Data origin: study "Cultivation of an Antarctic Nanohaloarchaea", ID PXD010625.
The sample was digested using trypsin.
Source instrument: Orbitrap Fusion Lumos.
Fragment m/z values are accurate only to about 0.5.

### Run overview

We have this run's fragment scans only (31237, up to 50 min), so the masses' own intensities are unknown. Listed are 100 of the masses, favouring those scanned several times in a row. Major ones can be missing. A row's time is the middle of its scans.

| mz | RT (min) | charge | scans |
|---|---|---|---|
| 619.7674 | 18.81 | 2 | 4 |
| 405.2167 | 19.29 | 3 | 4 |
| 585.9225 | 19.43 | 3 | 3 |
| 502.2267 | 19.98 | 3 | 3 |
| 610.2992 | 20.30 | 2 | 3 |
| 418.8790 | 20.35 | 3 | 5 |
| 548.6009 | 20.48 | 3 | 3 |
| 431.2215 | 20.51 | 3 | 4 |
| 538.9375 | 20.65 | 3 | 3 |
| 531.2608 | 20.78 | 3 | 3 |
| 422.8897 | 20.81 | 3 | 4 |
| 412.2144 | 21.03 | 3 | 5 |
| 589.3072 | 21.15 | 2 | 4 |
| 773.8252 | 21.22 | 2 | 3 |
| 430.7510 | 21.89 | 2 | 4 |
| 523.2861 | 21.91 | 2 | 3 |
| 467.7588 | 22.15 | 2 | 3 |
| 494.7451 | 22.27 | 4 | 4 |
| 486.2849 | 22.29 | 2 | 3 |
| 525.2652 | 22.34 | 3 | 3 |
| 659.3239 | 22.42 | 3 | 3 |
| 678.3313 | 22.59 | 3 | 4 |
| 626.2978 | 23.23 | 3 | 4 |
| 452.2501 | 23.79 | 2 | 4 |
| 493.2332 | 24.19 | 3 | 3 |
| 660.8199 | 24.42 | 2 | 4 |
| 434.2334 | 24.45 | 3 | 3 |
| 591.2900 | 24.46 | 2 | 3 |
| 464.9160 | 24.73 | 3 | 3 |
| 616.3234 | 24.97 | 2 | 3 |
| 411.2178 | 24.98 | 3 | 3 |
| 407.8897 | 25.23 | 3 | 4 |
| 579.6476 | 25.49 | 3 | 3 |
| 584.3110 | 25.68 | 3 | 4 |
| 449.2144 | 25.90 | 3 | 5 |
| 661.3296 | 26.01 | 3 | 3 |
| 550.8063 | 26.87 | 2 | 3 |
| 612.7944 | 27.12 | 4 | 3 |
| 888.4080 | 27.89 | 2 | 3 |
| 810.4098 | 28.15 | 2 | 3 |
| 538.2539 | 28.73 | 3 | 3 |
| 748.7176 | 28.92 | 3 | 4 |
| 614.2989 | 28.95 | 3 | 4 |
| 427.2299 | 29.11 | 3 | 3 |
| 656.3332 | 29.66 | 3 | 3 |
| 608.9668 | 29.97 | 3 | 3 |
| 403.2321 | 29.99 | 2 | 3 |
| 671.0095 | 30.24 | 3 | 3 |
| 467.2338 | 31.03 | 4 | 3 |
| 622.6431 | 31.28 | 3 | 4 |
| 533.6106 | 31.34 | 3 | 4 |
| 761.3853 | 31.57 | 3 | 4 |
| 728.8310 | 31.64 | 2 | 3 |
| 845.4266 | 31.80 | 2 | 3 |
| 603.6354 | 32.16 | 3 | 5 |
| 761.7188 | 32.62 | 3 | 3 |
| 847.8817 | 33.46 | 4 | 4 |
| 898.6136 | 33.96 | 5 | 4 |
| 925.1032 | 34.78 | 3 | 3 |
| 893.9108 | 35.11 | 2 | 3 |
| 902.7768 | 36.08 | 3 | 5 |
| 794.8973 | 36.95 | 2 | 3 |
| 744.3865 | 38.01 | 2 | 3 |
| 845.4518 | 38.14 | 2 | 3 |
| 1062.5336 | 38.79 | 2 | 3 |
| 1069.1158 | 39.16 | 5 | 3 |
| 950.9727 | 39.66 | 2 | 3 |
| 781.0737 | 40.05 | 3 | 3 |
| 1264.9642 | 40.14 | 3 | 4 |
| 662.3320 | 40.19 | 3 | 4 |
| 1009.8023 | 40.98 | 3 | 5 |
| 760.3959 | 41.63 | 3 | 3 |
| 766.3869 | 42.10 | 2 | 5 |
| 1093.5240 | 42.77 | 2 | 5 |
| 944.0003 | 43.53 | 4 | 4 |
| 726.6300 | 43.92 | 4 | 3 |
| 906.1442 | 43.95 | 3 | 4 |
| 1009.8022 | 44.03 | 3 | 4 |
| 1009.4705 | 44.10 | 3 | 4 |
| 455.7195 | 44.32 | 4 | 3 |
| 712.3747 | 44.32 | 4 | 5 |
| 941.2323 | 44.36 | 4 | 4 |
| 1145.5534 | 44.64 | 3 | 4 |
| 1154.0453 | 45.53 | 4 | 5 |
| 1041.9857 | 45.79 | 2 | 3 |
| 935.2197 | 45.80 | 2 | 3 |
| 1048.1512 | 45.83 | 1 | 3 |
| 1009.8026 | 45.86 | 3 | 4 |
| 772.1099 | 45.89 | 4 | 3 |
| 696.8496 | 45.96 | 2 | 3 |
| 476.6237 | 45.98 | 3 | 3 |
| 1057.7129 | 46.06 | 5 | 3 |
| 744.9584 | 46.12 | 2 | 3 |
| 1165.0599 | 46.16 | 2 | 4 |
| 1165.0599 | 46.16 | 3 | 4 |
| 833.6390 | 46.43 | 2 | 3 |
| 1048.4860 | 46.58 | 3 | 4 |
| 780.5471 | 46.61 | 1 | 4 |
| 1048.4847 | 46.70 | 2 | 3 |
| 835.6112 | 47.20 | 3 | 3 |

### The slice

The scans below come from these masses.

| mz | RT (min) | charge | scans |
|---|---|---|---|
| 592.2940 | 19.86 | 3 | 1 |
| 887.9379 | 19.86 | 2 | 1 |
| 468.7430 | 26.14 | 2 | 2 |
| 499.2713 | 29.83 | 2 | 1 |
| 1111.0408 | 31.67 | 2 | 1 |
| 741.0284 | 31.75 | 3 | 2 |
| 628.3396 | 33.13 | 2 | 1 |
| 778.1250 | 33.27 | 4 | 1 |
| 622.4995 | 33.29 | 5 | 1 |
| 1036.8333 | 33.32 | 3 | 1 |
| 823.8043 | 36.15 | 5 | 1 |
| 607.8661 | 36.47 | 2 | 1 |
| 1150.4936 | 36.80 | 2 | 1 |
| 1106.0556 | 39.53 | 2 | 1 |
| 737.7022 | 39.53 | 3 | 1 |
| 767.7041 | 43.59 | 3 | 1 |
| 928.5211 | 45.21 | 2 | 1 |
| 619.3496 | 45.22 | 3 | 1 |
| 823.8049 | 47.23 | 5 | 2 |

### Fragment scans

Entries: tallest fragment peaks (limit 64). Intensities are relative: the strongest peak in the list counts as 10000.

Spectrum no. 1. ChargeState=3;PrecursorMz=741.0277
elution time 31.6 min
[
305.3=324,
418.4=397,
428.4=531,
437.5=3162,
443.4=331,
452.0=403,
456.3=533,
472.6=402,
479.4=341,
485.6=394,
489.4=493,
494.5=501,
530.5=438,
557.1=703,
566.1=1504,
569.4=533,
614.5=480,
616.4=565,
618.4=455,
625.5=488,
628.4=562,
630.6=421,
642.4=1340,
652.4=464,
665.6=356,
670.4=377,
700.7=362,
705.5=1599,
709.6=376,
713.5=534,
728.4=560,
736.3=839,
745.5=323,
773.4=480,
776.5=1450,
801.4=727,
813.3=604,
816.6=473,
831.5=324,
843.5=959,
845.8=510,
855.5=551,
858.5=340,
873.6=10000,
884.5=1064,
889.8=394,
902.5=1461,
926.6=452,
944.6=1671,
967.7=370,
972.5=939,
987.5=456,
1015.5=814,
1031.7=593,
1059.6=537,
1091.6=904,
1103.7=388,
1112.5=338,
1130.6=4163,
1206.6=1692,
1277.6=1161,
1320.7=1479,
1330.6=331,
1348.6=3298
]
Candidates:
  ASEDGRGQTIDFAPASEALTGK, 0.99
What each peak is:
  305.3 y3
  418.4 y4
  437.5 y9^2
  489.4 y5
  566.1 b11^2
  616.4 b6
  618.4 y6
  705.5 y7
  773.4 a8
  776.5 y8
  801.4 b8
  855.5 y9-H2O
  873.6 y9
  884.5 b9-H2O
  902.5 b9
  926.6 y10-H2O
  944.6 y10
  967.7 y19^2
  987.5 a10
  1015.5 b10
  1091.6 y11
  1112.5 b11-H2O
  1130.6 b11
  1206.6 y12
  1277.6 b12
  1320.7 a13
  1330.6 b13-H2O
  1348.6 b13

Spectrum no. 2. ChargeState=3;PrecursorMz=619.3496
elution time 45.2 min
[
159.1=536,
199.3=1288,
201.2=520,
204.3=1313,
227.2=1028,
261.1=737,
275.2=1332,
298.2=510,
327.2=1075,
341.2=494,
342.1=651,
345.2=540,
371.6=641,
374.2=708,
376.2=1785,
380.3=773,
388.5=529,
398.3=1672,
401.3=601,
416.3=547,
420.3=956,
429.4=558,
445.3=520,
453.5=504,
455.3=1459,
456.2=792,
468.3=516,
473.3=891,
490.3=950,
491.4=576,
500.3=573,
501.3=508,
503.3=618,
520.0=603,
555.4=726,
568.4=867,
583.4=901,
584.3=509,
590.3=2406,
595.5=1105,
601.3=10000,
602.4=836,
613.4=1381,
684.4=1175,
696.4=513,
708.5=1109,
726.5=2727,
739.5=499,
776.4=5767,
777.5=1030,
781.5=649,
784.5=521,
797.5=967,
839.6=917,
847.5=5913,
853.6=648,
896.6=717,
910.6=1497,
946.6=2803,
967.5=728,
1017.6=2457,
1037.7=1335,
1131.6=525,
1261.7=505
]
Candidates:
  LLASPLMLAVAWSELNK, 0.99
What each peak is:
  159.1 Imm-W
  199.3 a2
  227.2 b2
  261.1 y2
  298.2 b3
  374.2 y3
  420.3 b8^2
  500.3 y9-H2O^2
  503.3 y4
  590.3 y5
  595.5 b6
  613.4 prec-H2O^3
  708.5 b7-H2O
  726.5 b7
  776.4 y6
  777.5 y6 iso1
  839.6 b8
  847.5 y7
  910.6 b9
  946.6 y8
  1017.6 y9
  1261.7 y11

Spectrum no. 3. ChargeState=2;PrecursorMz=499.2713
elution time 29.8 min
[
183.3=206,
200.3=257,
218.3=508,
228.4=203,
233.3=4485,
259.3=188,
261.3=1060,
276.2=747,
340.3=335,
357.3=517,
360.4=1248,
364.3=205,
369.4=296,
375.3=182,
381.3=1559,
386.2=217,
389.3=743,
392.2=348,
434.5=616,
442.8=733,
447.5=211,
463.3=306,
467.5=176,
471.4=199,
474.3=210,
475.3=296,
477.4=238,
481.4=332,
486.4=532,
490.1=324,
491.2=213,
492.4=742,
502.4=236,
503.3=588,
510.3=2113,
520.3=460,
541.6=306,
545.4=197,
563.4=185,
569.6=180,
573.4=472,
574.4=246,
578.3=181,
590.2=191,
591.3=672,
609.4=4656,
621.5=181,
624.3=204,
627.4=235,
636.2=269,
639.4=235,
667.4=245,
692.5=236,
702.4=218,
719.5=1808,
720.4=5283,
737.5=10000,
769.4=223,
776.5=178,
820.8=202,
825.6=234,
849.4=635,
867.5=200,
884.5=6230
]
Candidates:
  LFQVEYAK, 0.99
What each peak is:
  200.3 y2-H2O
  218.3 y2
  233.3 a2
  261.3 b2
  360.4 y6-H2O^2
  364.3 y3-NH3
  381.3 y3
  389.3 b3
  442.8 y7^2
  492.4 y4-H2O
  510.3 y4
  609.4 y5
  719.5 y6-H2O
  720.4 y6-NH3
  737.5 y6
  884.5 y7

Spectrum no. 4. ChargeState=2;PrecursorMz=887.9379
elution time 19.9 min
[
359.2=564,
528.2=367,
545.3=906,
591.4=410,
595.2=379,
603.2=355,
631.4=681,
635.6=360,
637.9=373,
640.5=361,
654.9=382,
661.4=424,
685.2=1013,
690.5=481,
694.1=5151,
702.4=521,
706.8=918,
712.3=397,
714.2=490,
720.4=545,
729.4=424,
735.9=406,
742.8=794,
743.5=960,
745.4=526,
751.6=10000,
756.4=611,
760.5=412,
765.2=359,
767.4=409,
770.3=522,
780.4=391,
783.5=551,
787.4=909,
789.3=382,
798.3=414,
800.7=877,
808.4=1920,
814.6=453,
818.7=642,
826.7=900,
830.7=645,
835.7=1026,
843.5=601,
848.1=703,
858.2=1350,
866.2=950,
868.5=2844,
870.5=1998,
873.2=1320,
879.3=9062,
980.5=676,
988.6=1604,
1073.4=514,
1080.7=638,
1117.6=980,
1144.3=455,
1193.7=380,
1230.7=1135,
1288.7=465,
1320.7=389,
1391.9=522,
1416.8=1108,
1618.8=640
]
Candidates:
  ASDDRIETGQAGSKPSR, 0.99
What each peak is:
  359.2 y3
  528.2 b5-NH3
  545.3 b5
  631.4 y6
  640.5 b6-H2O
  694.1 y13^2
  702.4 y7
  751.6 y14^2
  770.3 b7-NH3
  787.4 b7
  870.5 y9-NH3 or b8-H2O
  879.3 prec-H2O^2
  988.6 y10
  1073.4 b10
  1117.6 y11
  1230.7 y12
  1288.7 b13
  1416.8 b14

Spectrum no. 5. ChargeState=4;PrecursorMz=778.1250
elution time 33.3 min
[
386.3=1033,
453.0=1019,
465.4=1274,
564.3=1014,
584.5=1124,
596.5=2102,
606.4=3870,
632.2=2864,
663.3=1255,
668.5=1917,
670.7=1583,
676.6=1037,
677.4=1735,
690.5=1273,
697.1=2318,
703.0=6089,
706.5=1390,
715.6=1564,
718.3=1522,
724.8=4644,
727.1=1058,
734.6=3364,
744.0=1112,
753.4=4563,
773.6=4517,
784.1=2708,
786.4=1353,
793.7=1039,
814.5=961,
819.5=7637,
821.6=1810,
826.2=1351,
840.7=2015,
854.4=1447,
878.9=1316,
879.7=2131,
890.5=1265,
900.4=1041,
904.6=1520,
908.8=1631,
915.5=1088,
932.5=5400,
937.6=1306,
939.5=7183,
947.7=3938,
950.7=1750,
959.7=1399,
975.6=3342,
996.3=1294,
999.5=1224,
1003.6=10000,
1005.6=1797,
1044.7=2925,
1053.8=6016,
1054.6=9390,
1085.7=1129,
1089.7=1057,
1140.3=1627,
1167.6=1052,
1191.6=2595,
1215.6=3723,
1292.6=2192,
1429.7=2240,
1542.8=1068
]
Candidates:
  LSDRFAELAPDHDVIHTHDWFGYGPGR as its M+1 isotope, 0.99
What each peak is:
  386.3 y4
  596.5 y10^2
  606.4 y6
  632.2 y16^3
  690.5 b6
  703.0 y18^3
  715.6 y12^2
  734.6 b13^2
  753.4 y7
  773.6 prec-H2O^4
  784.1 b14^2
  786.4 b20^3
  819.5 b7
  821.6 y14^2
  840.7 b15^2
  854.4 b22^3
  878.9 y15^2
  908.8 b16^2 or b23^3
  932.5 b8
  939.5 y8
  947.7 y16^2
  950.7 b17-H2O^2
  959.7 b17^2
  975.6 a9
  999.5 y26^3
  1003.6 b9
  1053.8 y18^2
  1054.6 y9
  1085.7 b19^2
  1191.6 y10
  1215.6 b11
  1292.6 y11
  1429.7 y12
  1542.8 y13

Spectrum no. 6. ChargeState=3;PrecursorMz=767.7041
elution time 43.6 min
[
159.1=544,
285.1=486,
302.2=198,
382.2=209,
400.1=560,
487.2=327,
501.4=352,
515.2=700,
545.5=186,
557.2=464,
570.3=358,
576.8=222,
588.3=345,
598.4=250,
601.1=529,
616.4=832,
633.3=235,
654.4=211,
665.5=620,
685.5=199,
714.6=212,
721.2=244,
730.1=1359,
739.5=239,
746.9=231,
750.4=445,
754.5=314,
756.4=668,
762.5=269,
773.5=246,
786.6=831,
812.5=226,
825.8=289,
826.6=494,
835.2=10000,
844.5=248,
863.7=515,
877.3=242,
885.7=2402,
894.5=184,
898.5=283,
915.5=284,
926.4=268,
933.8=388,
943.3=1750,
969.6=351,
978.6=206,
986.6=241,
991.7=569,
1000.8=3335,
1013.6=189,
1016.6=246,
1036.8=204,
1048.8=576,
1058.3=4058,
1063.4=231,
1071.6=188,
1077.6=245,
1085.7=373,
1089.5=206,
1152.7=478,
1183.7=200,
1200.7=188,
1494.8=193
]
Candidates:
  WDDDTPIEETLAALDDAVRR, 0.99
What each peak is:
  302.2 b2
  501.4 y4
  598.4 y5-H2O
  601.1 y11^2
  616.4 y5
  633.3 b5
  665.5 y12^2
  730.1 y13^2 or b6
  786.6 y14^2
  835.2 y15^2
  844.5 y7
  885.7 y16^2
  898.5 y8-NH3
  915.5 y8
  943.3 y17^2
  969.6 y9-NH3
  986.6 y9
  1000.8 y18^2
  1058.3 y19^2
  1200.7 y11

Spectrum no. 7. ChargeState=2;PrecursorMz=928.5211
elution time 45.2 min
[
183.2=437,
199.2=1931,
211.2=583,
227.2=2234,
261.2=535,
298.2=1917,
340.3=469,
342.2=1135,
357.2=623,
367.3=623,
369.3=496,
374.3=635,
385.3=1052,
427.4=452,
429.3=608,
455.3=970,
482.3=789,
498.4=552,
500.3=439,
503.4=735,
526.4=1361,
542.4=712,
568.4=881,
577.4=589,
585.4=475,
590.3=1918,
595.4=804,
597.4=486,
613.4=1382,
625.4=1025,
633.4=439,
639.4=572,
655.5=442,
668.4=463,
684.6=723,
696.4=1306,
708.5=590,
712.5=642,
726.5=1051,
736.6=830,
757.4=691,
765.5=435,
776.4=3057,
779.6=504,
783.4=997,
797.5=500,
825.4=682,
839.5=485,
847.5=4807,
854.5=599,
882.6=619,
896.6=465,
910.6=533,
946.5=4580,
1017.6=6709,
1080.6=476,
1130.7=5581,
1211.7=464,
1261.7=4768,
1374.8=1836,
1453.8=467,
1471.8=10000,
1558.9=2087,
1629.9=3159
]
The same neutral mass as scan 2, at another charge and at about the same time. The peaks in common include that scan's y3, y4, y5, y6, y7, y8, y9 and y11.
Candidates:
  LLASPLMLAVAWSELNK, 0.99
What each peak is:
  199.2 a2
  227.2 b2
  261.2 y2
  298.2 b3
  367.3 b4-H2O
  374.3 y3
  385.3 b4
  482.3 b5
  500.3 y9-H2O^2
  503.4 y4
  577.4 b6-H2O
  590.3 y5
  595.4 b6
  708.5 b7-H2O
  726.5 b7
  736.6 y13^2
  776.4 y6
  839.5 b8
  847.5 y7
  882.6 a9
  910.6 b9
  946.5 y8
  1017.6 y9
  1080.6 b11
  1130.7 y10
  1261.7 y11
  1374.8 y12
  1453.8 y13-H2O
  1471.8 y13
  1558.9 y14
  1629.9 y15

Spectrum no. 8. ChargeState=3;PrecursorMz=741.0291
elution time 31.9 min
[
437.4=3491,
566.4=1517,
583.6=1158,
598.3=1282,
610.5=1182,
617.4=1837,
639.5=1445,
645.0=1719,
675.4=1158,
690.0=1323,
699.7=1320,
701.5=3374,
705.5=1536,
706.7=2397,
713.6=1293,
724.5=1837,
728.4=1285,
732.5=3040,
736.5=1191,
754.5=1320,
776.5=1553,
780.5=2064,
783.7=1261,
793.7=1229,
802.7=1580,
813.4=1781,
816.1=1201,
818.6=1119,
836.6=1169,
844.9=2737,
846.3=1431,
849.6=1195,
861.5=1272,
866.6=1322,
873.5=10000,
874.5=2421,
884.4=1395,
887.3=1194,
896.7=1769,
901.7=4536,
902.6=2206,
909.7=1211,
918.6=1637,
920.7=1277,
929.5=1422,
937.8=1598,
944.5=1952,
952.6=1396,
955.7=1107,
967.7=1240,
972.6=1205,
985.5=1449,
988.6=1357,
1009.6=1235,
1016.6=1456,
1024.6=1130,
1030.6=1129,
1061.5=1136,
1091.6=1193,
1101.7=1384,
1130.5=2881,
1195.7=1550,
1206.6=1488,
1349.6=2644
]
Same precursor as scan 1 and at about the same time. The peaks in common include that scan's y7, y8, y9, y9^2, y10, y11, y12 and y19^2.
Candidates:
  ASEDGRGQTIDFAPASEALTGK, 0.99
What each peak is:
  437.4 y9^2
  598.3 b6-H2O
  639.5 b12^2
  705.5 y7
  776.5 y8
  802.7 b16^2
  873.5 y9
  874.5 y9 iso1
  884.4 b9-H2O
  944.5 y10
  967.7 y19^2
  1009.6 b20^2
  1091.6 y11
  1130.5 b11
  1206.6 y12

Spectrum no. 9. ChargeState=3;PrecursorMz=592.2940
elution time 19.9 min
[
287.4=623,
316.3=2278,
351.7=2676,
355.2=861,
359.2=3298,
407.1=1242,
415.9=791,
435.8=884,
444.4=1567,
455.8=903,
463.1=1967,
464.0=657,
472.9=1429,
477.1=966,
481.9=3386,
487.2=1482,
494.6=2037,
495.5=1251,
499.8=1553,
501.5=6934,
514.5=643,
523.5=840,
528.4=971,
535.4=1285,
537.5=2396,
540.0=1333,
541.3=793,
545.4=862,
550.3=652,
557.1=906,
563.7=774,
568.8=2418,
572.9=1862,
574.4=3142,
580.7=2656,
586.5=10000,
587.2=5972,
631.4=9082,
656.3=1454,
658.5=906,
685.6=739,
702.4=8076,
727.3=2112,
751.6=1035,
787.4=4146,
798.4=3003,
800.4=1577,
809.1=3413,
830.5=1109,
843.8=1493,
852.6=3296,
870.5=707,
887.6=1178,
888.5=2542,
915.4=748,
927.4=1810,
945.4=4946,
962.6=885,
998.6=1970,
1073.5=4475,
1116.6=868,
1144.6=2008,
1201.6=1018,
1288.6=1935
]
Same neutral mass as scan 4, at another charge and at about the same time. The peaks in common include that scan's b5, b7, b10, b13, y3, y6, y7 and y14^2.
Candidates:
  ASDDRIETGQAGSKPSR, 0.99
What each peak is:
  316.3 y6^2
  351.7 y7^2
  359.2 y3
  415.9 y8^2
  444.4 y9^2
  463.1 y13^3
  501.5 y14^3
  537.5 b10^2
  545.4 b5
  550.3 y11-H2O^2
  563.7 b11-H2O^2
  568.8 y16^3
  572.9 b11^2
  574.4 y5
  586.5 prec-H2O^3
  631.4 y6
  658.5 b6
  702.4 y7
  751.6 y14^2
  787.4 b7
  809.1 y15^2
  830.5 y8
  852.6 y16^2
  887.6 y9
  888.5 b8
  927.4 b9-H2O
  945.4 b9
  1073.5 b10
  1144.6 b11
  1201.6 b12
  1288.6 b13

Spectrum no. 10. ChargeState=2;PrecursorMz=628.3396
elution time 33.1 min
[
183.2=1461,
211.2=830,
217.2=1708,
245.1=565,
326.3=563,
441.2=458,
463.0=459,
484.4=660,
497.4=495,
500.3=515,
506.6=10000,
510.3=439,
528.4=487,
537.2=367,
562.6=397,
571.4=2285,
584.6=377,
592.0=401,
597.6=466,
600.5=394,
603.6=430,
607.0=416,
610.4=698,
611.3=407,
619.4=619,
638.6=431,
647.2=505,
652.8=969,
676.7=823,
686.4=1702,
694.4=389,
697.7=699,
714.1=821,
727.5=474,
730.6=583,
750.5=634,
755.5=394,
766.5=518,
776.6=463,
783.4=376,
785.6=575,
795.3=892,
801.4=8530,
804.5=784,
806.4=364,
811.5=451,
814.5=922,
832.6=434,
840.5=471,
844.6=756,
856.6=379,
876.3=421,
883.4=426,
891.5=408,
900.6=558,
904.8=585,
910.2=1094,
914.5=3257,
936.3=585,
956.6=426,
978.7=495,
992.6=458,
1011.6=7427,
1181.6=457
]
Candidates:
  MIPIDDSPIVR, 0.98
What each peak is:
  217.2 a2
  245.1 b2
  484.4 y4
  506.6 y9^2
  571.4 y5
  619.4 prec-H2O^2
  686.4 y6
  783.4 y7-H2O
  801.4 y7
  914.5 y8
  1011.6 y9

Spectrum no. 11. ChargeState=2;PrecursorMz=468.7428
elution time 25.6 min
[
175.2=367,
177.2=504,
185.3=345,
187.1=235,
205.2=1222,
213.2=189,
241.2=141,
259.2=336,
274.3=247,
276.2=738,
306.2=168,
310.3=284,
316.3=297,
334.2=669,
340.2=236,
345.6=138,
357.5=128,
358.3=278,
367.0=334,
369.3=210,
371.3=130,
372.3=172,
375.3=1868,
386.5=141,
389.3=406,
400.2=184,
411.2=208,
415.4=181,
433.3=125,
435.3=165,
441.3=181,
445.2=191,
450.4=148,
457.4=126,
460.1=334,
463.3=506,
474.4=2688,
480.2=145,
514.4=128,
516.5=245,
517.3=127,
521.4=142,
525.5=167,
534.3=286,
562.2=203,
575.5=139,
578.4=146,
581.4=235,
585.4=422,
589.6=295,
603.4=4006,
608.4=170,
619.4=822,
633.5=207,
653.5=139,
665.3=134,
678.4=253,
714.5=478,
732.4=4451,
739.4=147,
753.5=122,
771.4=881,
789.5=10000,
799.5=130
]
Candidates:
  FGEEVVTR, 0.99
What each peak is:
  175.2 y1
  177.2 a2
  187.1 b2-H2O
  205.2 b2
  259.2 y2-NH3
  276.2 y2
  316.3 b3-H2O
  334.2 b3
  358.3 y3-NH3
  375.3 y3
  463.3 b4
  474.4 y4
  534.3 a5
  562.2 b5
  585.4 y5-H2O
  603.4 y5
  714.5 y6-H2O
  732.4 y6
  771.4 y7-H2O
  789.5 y7

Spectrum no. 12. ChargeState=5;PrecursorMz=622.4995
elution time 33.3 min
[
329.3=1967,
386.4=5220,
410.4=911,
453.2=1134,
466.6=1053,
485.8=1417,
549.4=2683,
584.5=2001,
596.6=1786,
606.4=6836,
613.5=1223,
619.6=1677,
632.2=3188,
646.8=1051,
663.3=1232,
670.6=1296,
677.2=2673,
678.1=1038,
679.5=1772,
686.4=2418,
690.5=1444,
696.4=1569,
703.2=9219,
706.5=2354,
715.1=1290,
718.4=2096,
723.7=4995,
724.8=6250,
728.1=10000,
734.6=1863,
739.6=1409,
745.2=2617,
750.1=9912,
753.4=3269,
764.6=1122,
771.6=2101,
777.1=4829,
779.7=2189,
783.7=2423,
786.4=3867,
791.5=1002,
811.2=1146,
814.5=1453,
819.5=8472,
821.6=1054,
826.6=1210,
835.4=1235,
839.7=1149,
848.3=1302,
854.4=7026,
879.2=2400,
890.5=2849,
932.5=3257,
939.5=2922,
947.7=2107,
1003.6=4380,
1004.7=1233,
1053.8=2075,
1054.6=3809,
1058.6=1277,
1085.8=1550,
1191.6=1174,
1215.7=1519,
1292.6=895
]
Candidates:
  LSDRFAELAPDHDVIHTHDWFGYGPGR, 0.99
What each peak is:
  329.3 y3
  386.4 y4
  410.4 b7^2
  549.4 y5
  606.4 y6
  632.2 y16^3
  677.2 b12^2
  690.5 b6
  734.6 b13^2
  753.4 y7
  786.4 b20^3
  791.5 a7
  819.5 b7
  821.6 y14^2
  854.4 b22^3
  879.2 y15^2
  932.5 b8
  939.5 y8
  947.7 y16^2
  1003.6 b9
  1004.7 b9 iso1
  1053.8 y18^2
  1054.6 y9
  1085.8 b19^2
  1191.6 y10
  1215.7 b11
  1292.6 y11

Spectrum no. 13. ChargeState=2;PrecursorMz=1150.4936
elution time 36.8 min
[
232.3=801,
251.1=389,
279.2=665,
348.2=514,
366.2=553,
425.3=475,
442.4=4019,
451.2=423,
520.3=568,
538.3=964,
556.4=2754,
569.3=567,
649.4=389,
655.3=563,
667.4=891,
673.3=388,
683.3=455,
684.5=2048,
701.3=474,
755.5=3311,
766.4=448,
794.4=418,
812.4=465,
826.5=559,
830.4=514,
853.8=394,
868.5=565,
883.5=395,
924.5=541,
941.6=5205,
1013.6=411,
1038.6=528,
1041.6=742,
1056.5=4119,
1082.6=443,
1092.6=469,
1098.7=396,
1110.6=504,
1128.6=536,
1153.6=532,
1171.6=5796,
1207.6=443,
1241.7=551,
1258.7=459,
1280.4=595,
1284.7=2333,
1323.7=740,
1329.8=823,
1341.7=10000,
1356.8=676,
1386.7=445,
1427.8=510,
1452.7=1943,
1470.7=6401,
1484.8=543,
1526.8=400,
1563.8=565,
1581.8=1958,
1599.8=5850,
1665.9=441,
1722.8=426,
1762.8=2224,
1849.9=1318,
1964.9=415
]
Candidates:
  GDYDSYEEGLDDWAQNPLGR, 0.99
What each peak is:
  232.3 y2
  425.3 y4-NH3
  442.4 y4
  451.2 b4
  520.3 b5-H2O
  538.3 b5 or y5-H2O
  556.4 y5
  667.4 y6-NH3
  673.3 a6
  683.3 b6-H2O
  684.5 y6
  701.3 b6
  755.5 y7
  812.4 b7-H2O
  830.4 b7
  924.5 y8-NH3
  941.6 y8
  1038.6 y9-H2O
  1056.5 y9
  1153.6 y10-H2O
  1171.6 y10
  1284.7 y11
  1323.7 y12-H2O
  1341.7 y12
  1452.7 y13-H2O
  1470.7 y13
  1581.8 y14-H2O
  1599.8 y14
  1762.8 y15
  1849.9 y16
  1964.9 y17

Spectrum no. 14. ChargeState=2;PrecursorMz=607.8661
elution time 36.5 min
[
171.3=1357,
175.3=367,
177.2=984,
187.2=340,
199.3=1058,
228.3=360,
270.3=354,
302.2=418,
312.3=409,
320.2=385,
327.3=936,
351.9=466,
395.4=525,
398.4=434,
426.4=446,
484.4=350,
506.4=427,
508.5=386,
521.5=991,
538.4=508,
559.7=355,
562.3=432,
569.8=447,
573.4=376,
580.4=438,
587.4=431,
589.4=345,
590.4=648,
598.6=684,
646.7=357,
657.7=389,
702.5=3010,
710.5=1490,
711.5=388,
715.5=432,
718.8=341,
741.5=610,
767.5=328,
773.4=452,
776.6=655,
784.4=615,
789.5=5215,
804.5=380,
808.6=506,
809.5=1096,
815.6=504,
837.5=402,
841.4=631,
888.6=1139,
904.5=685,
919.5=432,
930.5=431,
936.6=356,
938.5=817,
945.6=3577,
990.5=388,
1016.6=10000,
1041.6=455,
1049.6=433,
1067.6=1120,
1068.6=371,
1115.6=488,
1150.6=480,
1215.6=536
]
Candidates:
  VVAGVSPVAFLR, 0.99
What each peak is:
  171.3 a2
  175.3 y1
  199.3 b2
  327.3 b4
  395.4 y7^2
  398.4 a5
  426.4 b5
  506.4 y4
  587.4 y5-H2O
  702.5 y6
  789.5 y7
  888.6 y8
  945.6 y9
  1016.6 y10
  1115.6 y11

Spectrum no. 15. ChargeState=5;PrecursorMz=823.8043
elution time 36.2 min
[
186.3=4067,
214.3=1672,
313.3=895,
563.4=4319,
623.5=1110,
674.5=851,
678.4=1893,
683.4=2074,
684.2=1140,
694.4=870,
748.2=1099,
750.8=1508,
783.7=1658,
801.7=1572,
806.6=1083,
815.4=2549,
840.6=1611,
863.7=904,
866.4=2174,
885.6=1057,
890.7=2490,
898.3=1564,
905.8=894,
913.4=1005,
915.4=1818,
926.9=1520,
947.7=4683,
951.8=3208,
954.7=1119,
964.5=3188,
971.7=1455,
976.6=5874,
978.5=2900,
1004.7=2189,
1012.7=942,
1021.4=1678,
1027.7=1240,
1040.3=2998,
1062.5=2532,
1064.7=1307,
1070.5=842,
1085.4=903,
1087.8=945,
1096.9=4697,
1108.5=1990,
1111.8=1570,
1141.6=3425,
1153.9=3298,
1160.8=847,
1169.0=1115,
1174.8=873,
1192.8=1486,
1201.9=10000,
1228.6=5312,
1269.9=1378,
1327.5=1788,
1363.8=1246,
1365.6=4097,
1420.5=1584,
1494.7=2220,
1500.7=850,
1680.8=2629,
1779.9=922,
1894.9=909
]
Candidates:
  NVVVDKHDQGAIWGGHPILALDVWEHSYYHDYGPAR, 0.99
What each peak is:
  186.3 a2
  214.3 b2
  313.3 b3
  563.4 y5
  678.4 y6
  683.4 y11^2
  801.7 y20^3
  815.4 y7
  866.4 y22^3
  890.7 y14^2
  978.5 y8
  1004.7 y16^2
  1027.7 y27^3
  1040.3 y17^2
  1070.5 y28^3
  1096.9 y18^2
  1141.6 y9
  1169.0 b22^2
  1192.8 y20-H2O^2
  1201.9 y20^2
  1228.6 y10
  1327.5 y23^2
  1365.6 y11
  1420.5 y24^2
  1494.7 y12
  1680.8 y13
  1779.9 y14
  1894.9 y15

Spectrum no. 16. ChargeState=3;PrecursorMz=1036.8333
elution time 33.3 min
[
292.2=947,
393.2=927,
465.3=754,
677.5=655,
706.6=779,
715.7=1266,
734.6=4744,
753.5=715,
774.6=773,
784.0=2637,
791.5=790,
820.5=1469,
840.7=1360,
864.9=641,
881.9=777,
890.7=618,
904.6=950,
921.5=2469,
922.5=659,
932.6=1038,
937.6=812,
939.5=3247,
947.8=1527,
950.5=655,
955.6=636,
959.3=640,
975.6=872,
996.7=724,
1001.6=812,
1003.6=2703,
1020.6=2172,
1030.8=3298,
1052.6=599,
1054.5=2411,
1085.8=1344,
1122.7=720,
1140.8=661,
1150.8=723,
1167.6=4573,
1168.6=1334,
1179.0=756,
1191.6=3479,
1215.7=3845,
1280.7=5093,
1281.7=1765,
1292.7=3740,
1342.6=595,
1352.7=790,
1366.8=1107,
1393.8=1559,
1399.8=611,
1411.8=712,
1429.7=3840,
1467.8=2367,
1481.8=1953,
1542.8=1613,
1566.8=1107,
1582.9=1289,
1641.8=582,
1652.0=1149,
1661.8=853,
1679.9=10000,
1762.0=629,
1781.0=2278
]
Same neutral mass as scan 12, at another charge and at about the same time. The peaks in common include that scan's b13^2, b19^2, y7, y8, y9, y10, y11 and y16^2.
Candidates:
  LSDRFAELAPDHDVIHTHDWFGYGPGR, 0.99
What each peak is:
  715.7 y12^2
  734.6 b13^2
  753.5 y7
  784.0 b14^2
  791.5 a7
  840.7 b15^2
  904.6 a8
  921.5 y8-H2O
  932.6 b8
  939.5 y8
  947.8 y16^2
  950.5 b17-H2O^2
  975.6 a9
  1003.6 b9
  1030.8 prec-H2O^3
  1054.5 y9
  1085.8 b19^2
  1191.6 y10
  1215.7 b11
  1280.7 b22^2
  1292.7 y11
  1352.7 b12
  1411.8 y12-H2O
  1429.7 y12
  1467.8 b13 or b26^2
  1542.8 y13
  1566.8 b14
  1641.8 y14
  1652.0 a15
  1661.8 b15-H2O
  1679.9 b15

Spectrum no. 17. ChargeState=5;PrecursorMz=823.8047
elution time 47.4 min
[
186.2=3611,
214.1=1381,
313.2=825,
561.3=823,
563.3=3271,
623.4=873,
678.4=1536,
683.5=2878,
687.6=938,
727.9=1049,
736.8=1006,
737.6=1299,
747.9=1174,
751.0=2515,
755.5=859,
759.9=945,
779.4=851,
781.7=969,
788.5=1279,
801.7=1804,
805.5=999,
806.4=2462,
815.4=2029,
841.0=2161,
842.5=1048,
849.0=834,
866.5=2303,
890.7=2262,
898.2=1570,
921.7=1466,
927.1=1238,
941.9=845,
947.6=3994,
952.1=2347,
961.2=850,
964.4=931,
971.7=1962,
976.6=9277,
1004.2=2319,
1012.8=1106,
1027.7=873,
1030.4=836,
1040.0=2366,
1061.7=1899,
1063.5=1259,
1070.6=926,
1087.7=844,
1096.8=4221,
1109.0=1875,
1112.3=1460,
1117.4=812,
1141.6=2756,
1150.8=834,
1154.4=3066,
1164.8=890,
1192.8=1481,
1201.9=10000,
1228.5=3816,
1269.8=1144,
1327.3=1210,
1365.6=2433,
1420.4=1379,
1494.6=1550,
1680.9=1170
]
Same precursor as scan 15, but 11 min later. Shared peaks include scan 15's y14^2, y17^2, y18^2, y20^2, y20^3, y23^2, y24^2 and y27^3.
Candidates:
  NVVVDKHDQGAIWGGHPILALDVWEHSYYHDYGPAR, 0.99
What each peak is:
  186.2 a2
  214.1 b2
  313.2 b3
  563.3 y5
  678.4 y6
  683.5 y11^2
  747.9 y12^2
  801.7 y20^3
  815.4 y7
  841.0 y13^2
  890.7 y14^2
  947.6 y24^3
  1027.7 y27^3
  1040.0 y17^2
  1087.7 y18-H2O^2
  1096.8 y18^2
  1141.6 y9
  1154.4 y30^3
  1192.8 y20-H2O^2
  1201.9 y20^2
  1228.5 y10
  1327.3 y23^2
  1365.6 y11
  1420.4 y24^2
  1494.6 y12
  1680.9 y13

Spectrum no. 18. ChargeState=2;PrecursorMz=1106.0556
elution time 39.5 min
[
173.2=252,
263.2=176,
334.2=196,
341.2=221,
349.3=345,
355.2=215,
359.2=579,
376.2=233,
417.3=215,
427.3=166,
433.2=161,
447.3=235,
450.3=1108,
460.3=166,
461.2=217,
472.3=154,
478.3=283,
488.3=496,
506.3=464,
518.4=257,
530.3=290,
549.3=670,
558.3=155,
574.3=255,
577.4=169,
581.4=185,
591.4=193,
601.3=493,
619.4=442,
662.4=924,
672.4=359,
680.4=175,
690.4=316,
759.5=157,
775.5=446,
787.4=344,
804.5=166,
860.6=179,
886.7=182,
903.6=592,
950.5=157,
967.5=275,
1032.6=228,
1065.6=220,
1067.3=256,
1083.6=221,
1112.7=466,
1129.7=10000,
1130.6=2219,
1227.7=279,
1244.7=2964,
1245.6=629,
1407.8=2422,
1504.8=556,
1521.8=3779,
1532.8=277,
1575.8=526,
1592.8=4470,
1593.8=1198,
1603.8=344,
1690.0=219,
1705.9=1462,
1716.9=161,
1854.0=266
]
Candidates:
  TAADFLANYDPEQILVTSSR, 0.90
What each peak is:
  173.2 b2
  341.2 b4-H2O
  349.3 y3
  359.2 b4
  433.2 y4-NH3
  450.3 y4
  478.3 a5
  488.3 b5-H2O
  506.3 b5
  549.3 y5
  591.4 a6
  601.3 b6-H2O
  619.4 b6
  662.4 y6
  672.4 b7-H2O
  690.4 b7
  775.5 y7
  787.4 b8-NH3
  804.5 b8
  903.6 y8
  950.5 b9-NH3
  967.5 b9
  1032.6 y9
  1065.6 b10-NH3
  1112.7 y10-NH3
  1129.7 y10
  1130.6 y10 iso1
  1227.7 y11-NH3
  1244.7 y11
  1245.6 y11 iso1
  1407.8 y12
  1504.8 y13-NH3
  1521.8 y13
  1532.8 b14-NH3
  1575.8 y14-NH3
  1592.8 y14
  1593.8 y14 iso1
  1705.9 y15

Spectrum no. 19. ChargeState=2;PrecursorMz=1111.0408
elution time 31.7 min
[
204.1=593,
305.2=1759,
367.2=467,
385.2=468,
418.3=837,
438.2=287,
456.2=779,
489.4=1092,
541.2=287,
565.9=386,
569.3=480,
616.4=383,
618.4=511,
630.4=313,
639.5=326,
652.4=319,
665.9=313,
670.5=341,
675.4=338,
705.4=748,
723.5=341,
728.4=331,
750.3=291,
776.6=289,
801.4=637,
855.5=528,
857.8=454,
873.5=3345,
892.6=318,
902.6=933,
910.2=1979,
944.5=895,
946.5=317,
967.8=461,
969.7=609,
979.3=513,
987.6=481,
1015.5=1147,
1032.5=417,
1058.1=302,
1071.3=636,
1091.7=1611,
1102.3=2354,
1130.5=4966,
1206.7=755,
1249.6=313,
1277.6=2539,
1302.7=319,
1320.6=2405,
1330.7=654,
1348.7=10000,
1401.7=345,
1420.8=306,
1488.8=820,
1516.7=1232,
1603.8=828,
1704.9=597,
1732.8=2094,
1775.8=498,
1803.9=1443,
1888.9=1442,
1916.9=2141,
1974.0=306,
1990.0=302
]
The same neutral mass as scan 8, at another charge and at about the same time. Recurring here: that scan's b11, y7, y8, y9, y10, y11 and y12.
Candidates:
  ASEDGRGQTIDFAPASEALTGK, 0.99
What each peak is:
  204.1 y2
  305.2 y3
  385.2 b4-H2O
  418.3 y4
  489.4 y5
  565.9 b11^2
  616.4 b6
  618.4 y6
  705.4 y7
  723.5 b14^2
  776.6 y8
  801.4 b8
  855.5 y9-H2O
  873.5 y9
  902.6 b9 or b18^2
  910.2 y18^2
  944.5 y10
  987.6 a10
  1015.5 b10
  1091.7 y11
  1102.3 prec-H2O^2
  1130.5 b11
  1206.7 y12
  1249.6 a12
  1277.6 b12
  1302.7 y13-NH3
  1320.6 a13
  1330.7 b13-H2O
  1348.7 b13
  1420.8 y14
  1488.8 a15
  1516.7 b15
  1603.8 b16
  1704.9 a17
  1732.8 b17
  1775.8 a18
  1803.9 b18
  1888.9 a19
  1916.9 b19
  1990.0 a20

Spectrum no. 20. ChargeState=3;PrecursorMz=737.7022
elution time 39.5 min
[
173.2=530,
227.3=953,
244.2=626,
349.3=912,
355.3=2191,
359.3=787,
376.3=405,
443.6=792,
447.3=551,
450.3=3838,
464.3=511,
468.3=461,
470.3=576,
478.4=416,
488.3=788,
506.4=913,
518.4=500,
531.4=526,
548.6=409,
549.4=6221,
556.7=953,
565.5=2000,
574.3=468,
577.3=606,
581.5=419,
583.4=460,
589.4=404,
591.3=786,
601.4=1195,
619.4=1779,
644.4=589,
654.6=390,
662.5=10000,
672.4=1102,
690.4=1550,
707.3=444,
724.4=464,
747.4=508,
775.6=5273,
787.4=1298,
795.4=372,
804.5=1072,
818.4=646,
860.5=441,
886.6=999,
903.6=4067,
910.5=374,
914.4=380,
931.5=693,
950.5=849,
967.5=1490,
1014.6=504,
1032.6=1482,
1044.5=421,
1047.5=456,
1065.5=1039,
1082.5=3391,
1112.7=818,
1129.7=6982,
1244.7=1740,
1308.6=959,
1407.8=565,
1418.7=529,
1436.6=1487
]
The same neutral mass as scan 18, in a different charge state and at about the same time. Recurring here: scan 18's y5, y6, y7, y8, y9, y10, y11 and y12.
Candidates:
  TAADFLANYDPEQILVTSSR, 0.99
What each peak is:
  173.2 b2
  349.3 y3
  359.3 b4
  450.3 y4
  488.3 b5-H2O
  506.4 b5
  531.4 y5-H2O
  549.4 y5
  565.5 y10^2
  581.5 b11-H2O^2
  601.4 b6-H2O
  619.4 b6
  644.4 y6-H2O
  662.5 y6
  672.4 b7-H2O
  690.4 b7
  775.6 y7
  787.4 b8-NH3
  804.5 b8
  886.6 y8-NH3
  903.6 y8
  950.5 b9-NH3
  967.5 b9
  1014.6 y9-H2O
  1032.6 y9
  1065.5 b10-NH3
  1082.5 b10
  1112.7 y10-NH3
  1129.7 y10
  1244.7 y11
  1308.6 b12
  1407.8 y12
  1418.7 b13-H2O
  1436.6 b13

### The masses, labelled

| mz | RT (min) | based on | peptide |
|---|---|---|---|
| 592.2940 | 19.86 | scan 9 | ASDDRIETGQAGSKPSR |
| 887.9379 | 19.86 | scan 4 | ASDDRIETGQAGSKPSR |
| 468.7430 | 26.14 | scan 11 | FGEEVVTR |
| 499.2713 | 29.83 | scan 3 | LFQVEYAK |
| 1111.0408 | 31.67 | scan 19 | ASEDGRGQTIDFAPASEALTGK |
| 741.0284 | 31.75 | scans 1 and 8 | ASEDGRGQTIDFAPASEALTGK |
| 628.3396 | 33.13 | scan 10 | MIPIDDSPIVR |
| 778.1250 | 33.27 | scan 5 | LSDRFAELAPDHDVIHTHDWFGYGPGR as its M+1 isotope |
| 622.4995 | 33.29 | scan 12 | LSDRFAELAPDHDVIHTHDWFGYGPGR |
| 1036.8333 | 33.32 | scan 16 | LSDRFAELAPDHDVIHTHDWFGYGPGR |
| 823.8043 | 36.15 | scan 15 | NVVVDKHDQGAIWGGHPILALDVWEHSYYHDYGPAR |
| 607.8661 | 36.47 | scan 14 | VVAGVSPVAFLR |
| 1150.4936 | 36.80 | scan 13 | GDYDSYEEGLDDWAQNPLGR |
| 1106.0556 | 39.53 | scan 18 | TAADFLANYDPEQILVTSSR |
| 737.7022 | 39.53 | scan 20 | TAADFLANYDPEQILVTSSR |
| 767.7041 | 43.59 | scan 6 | WDDDTPIEETLAALDDAVRR |
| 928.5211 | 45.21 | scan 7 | LLASPLMLAVAWSELNK |
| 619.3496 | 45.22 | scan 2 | LLASPLMLAVAWSELNK |
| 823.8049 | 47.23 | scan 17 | NVVVDKHDQGAIWGGHPILALDVWEHSYYHDYGPAR |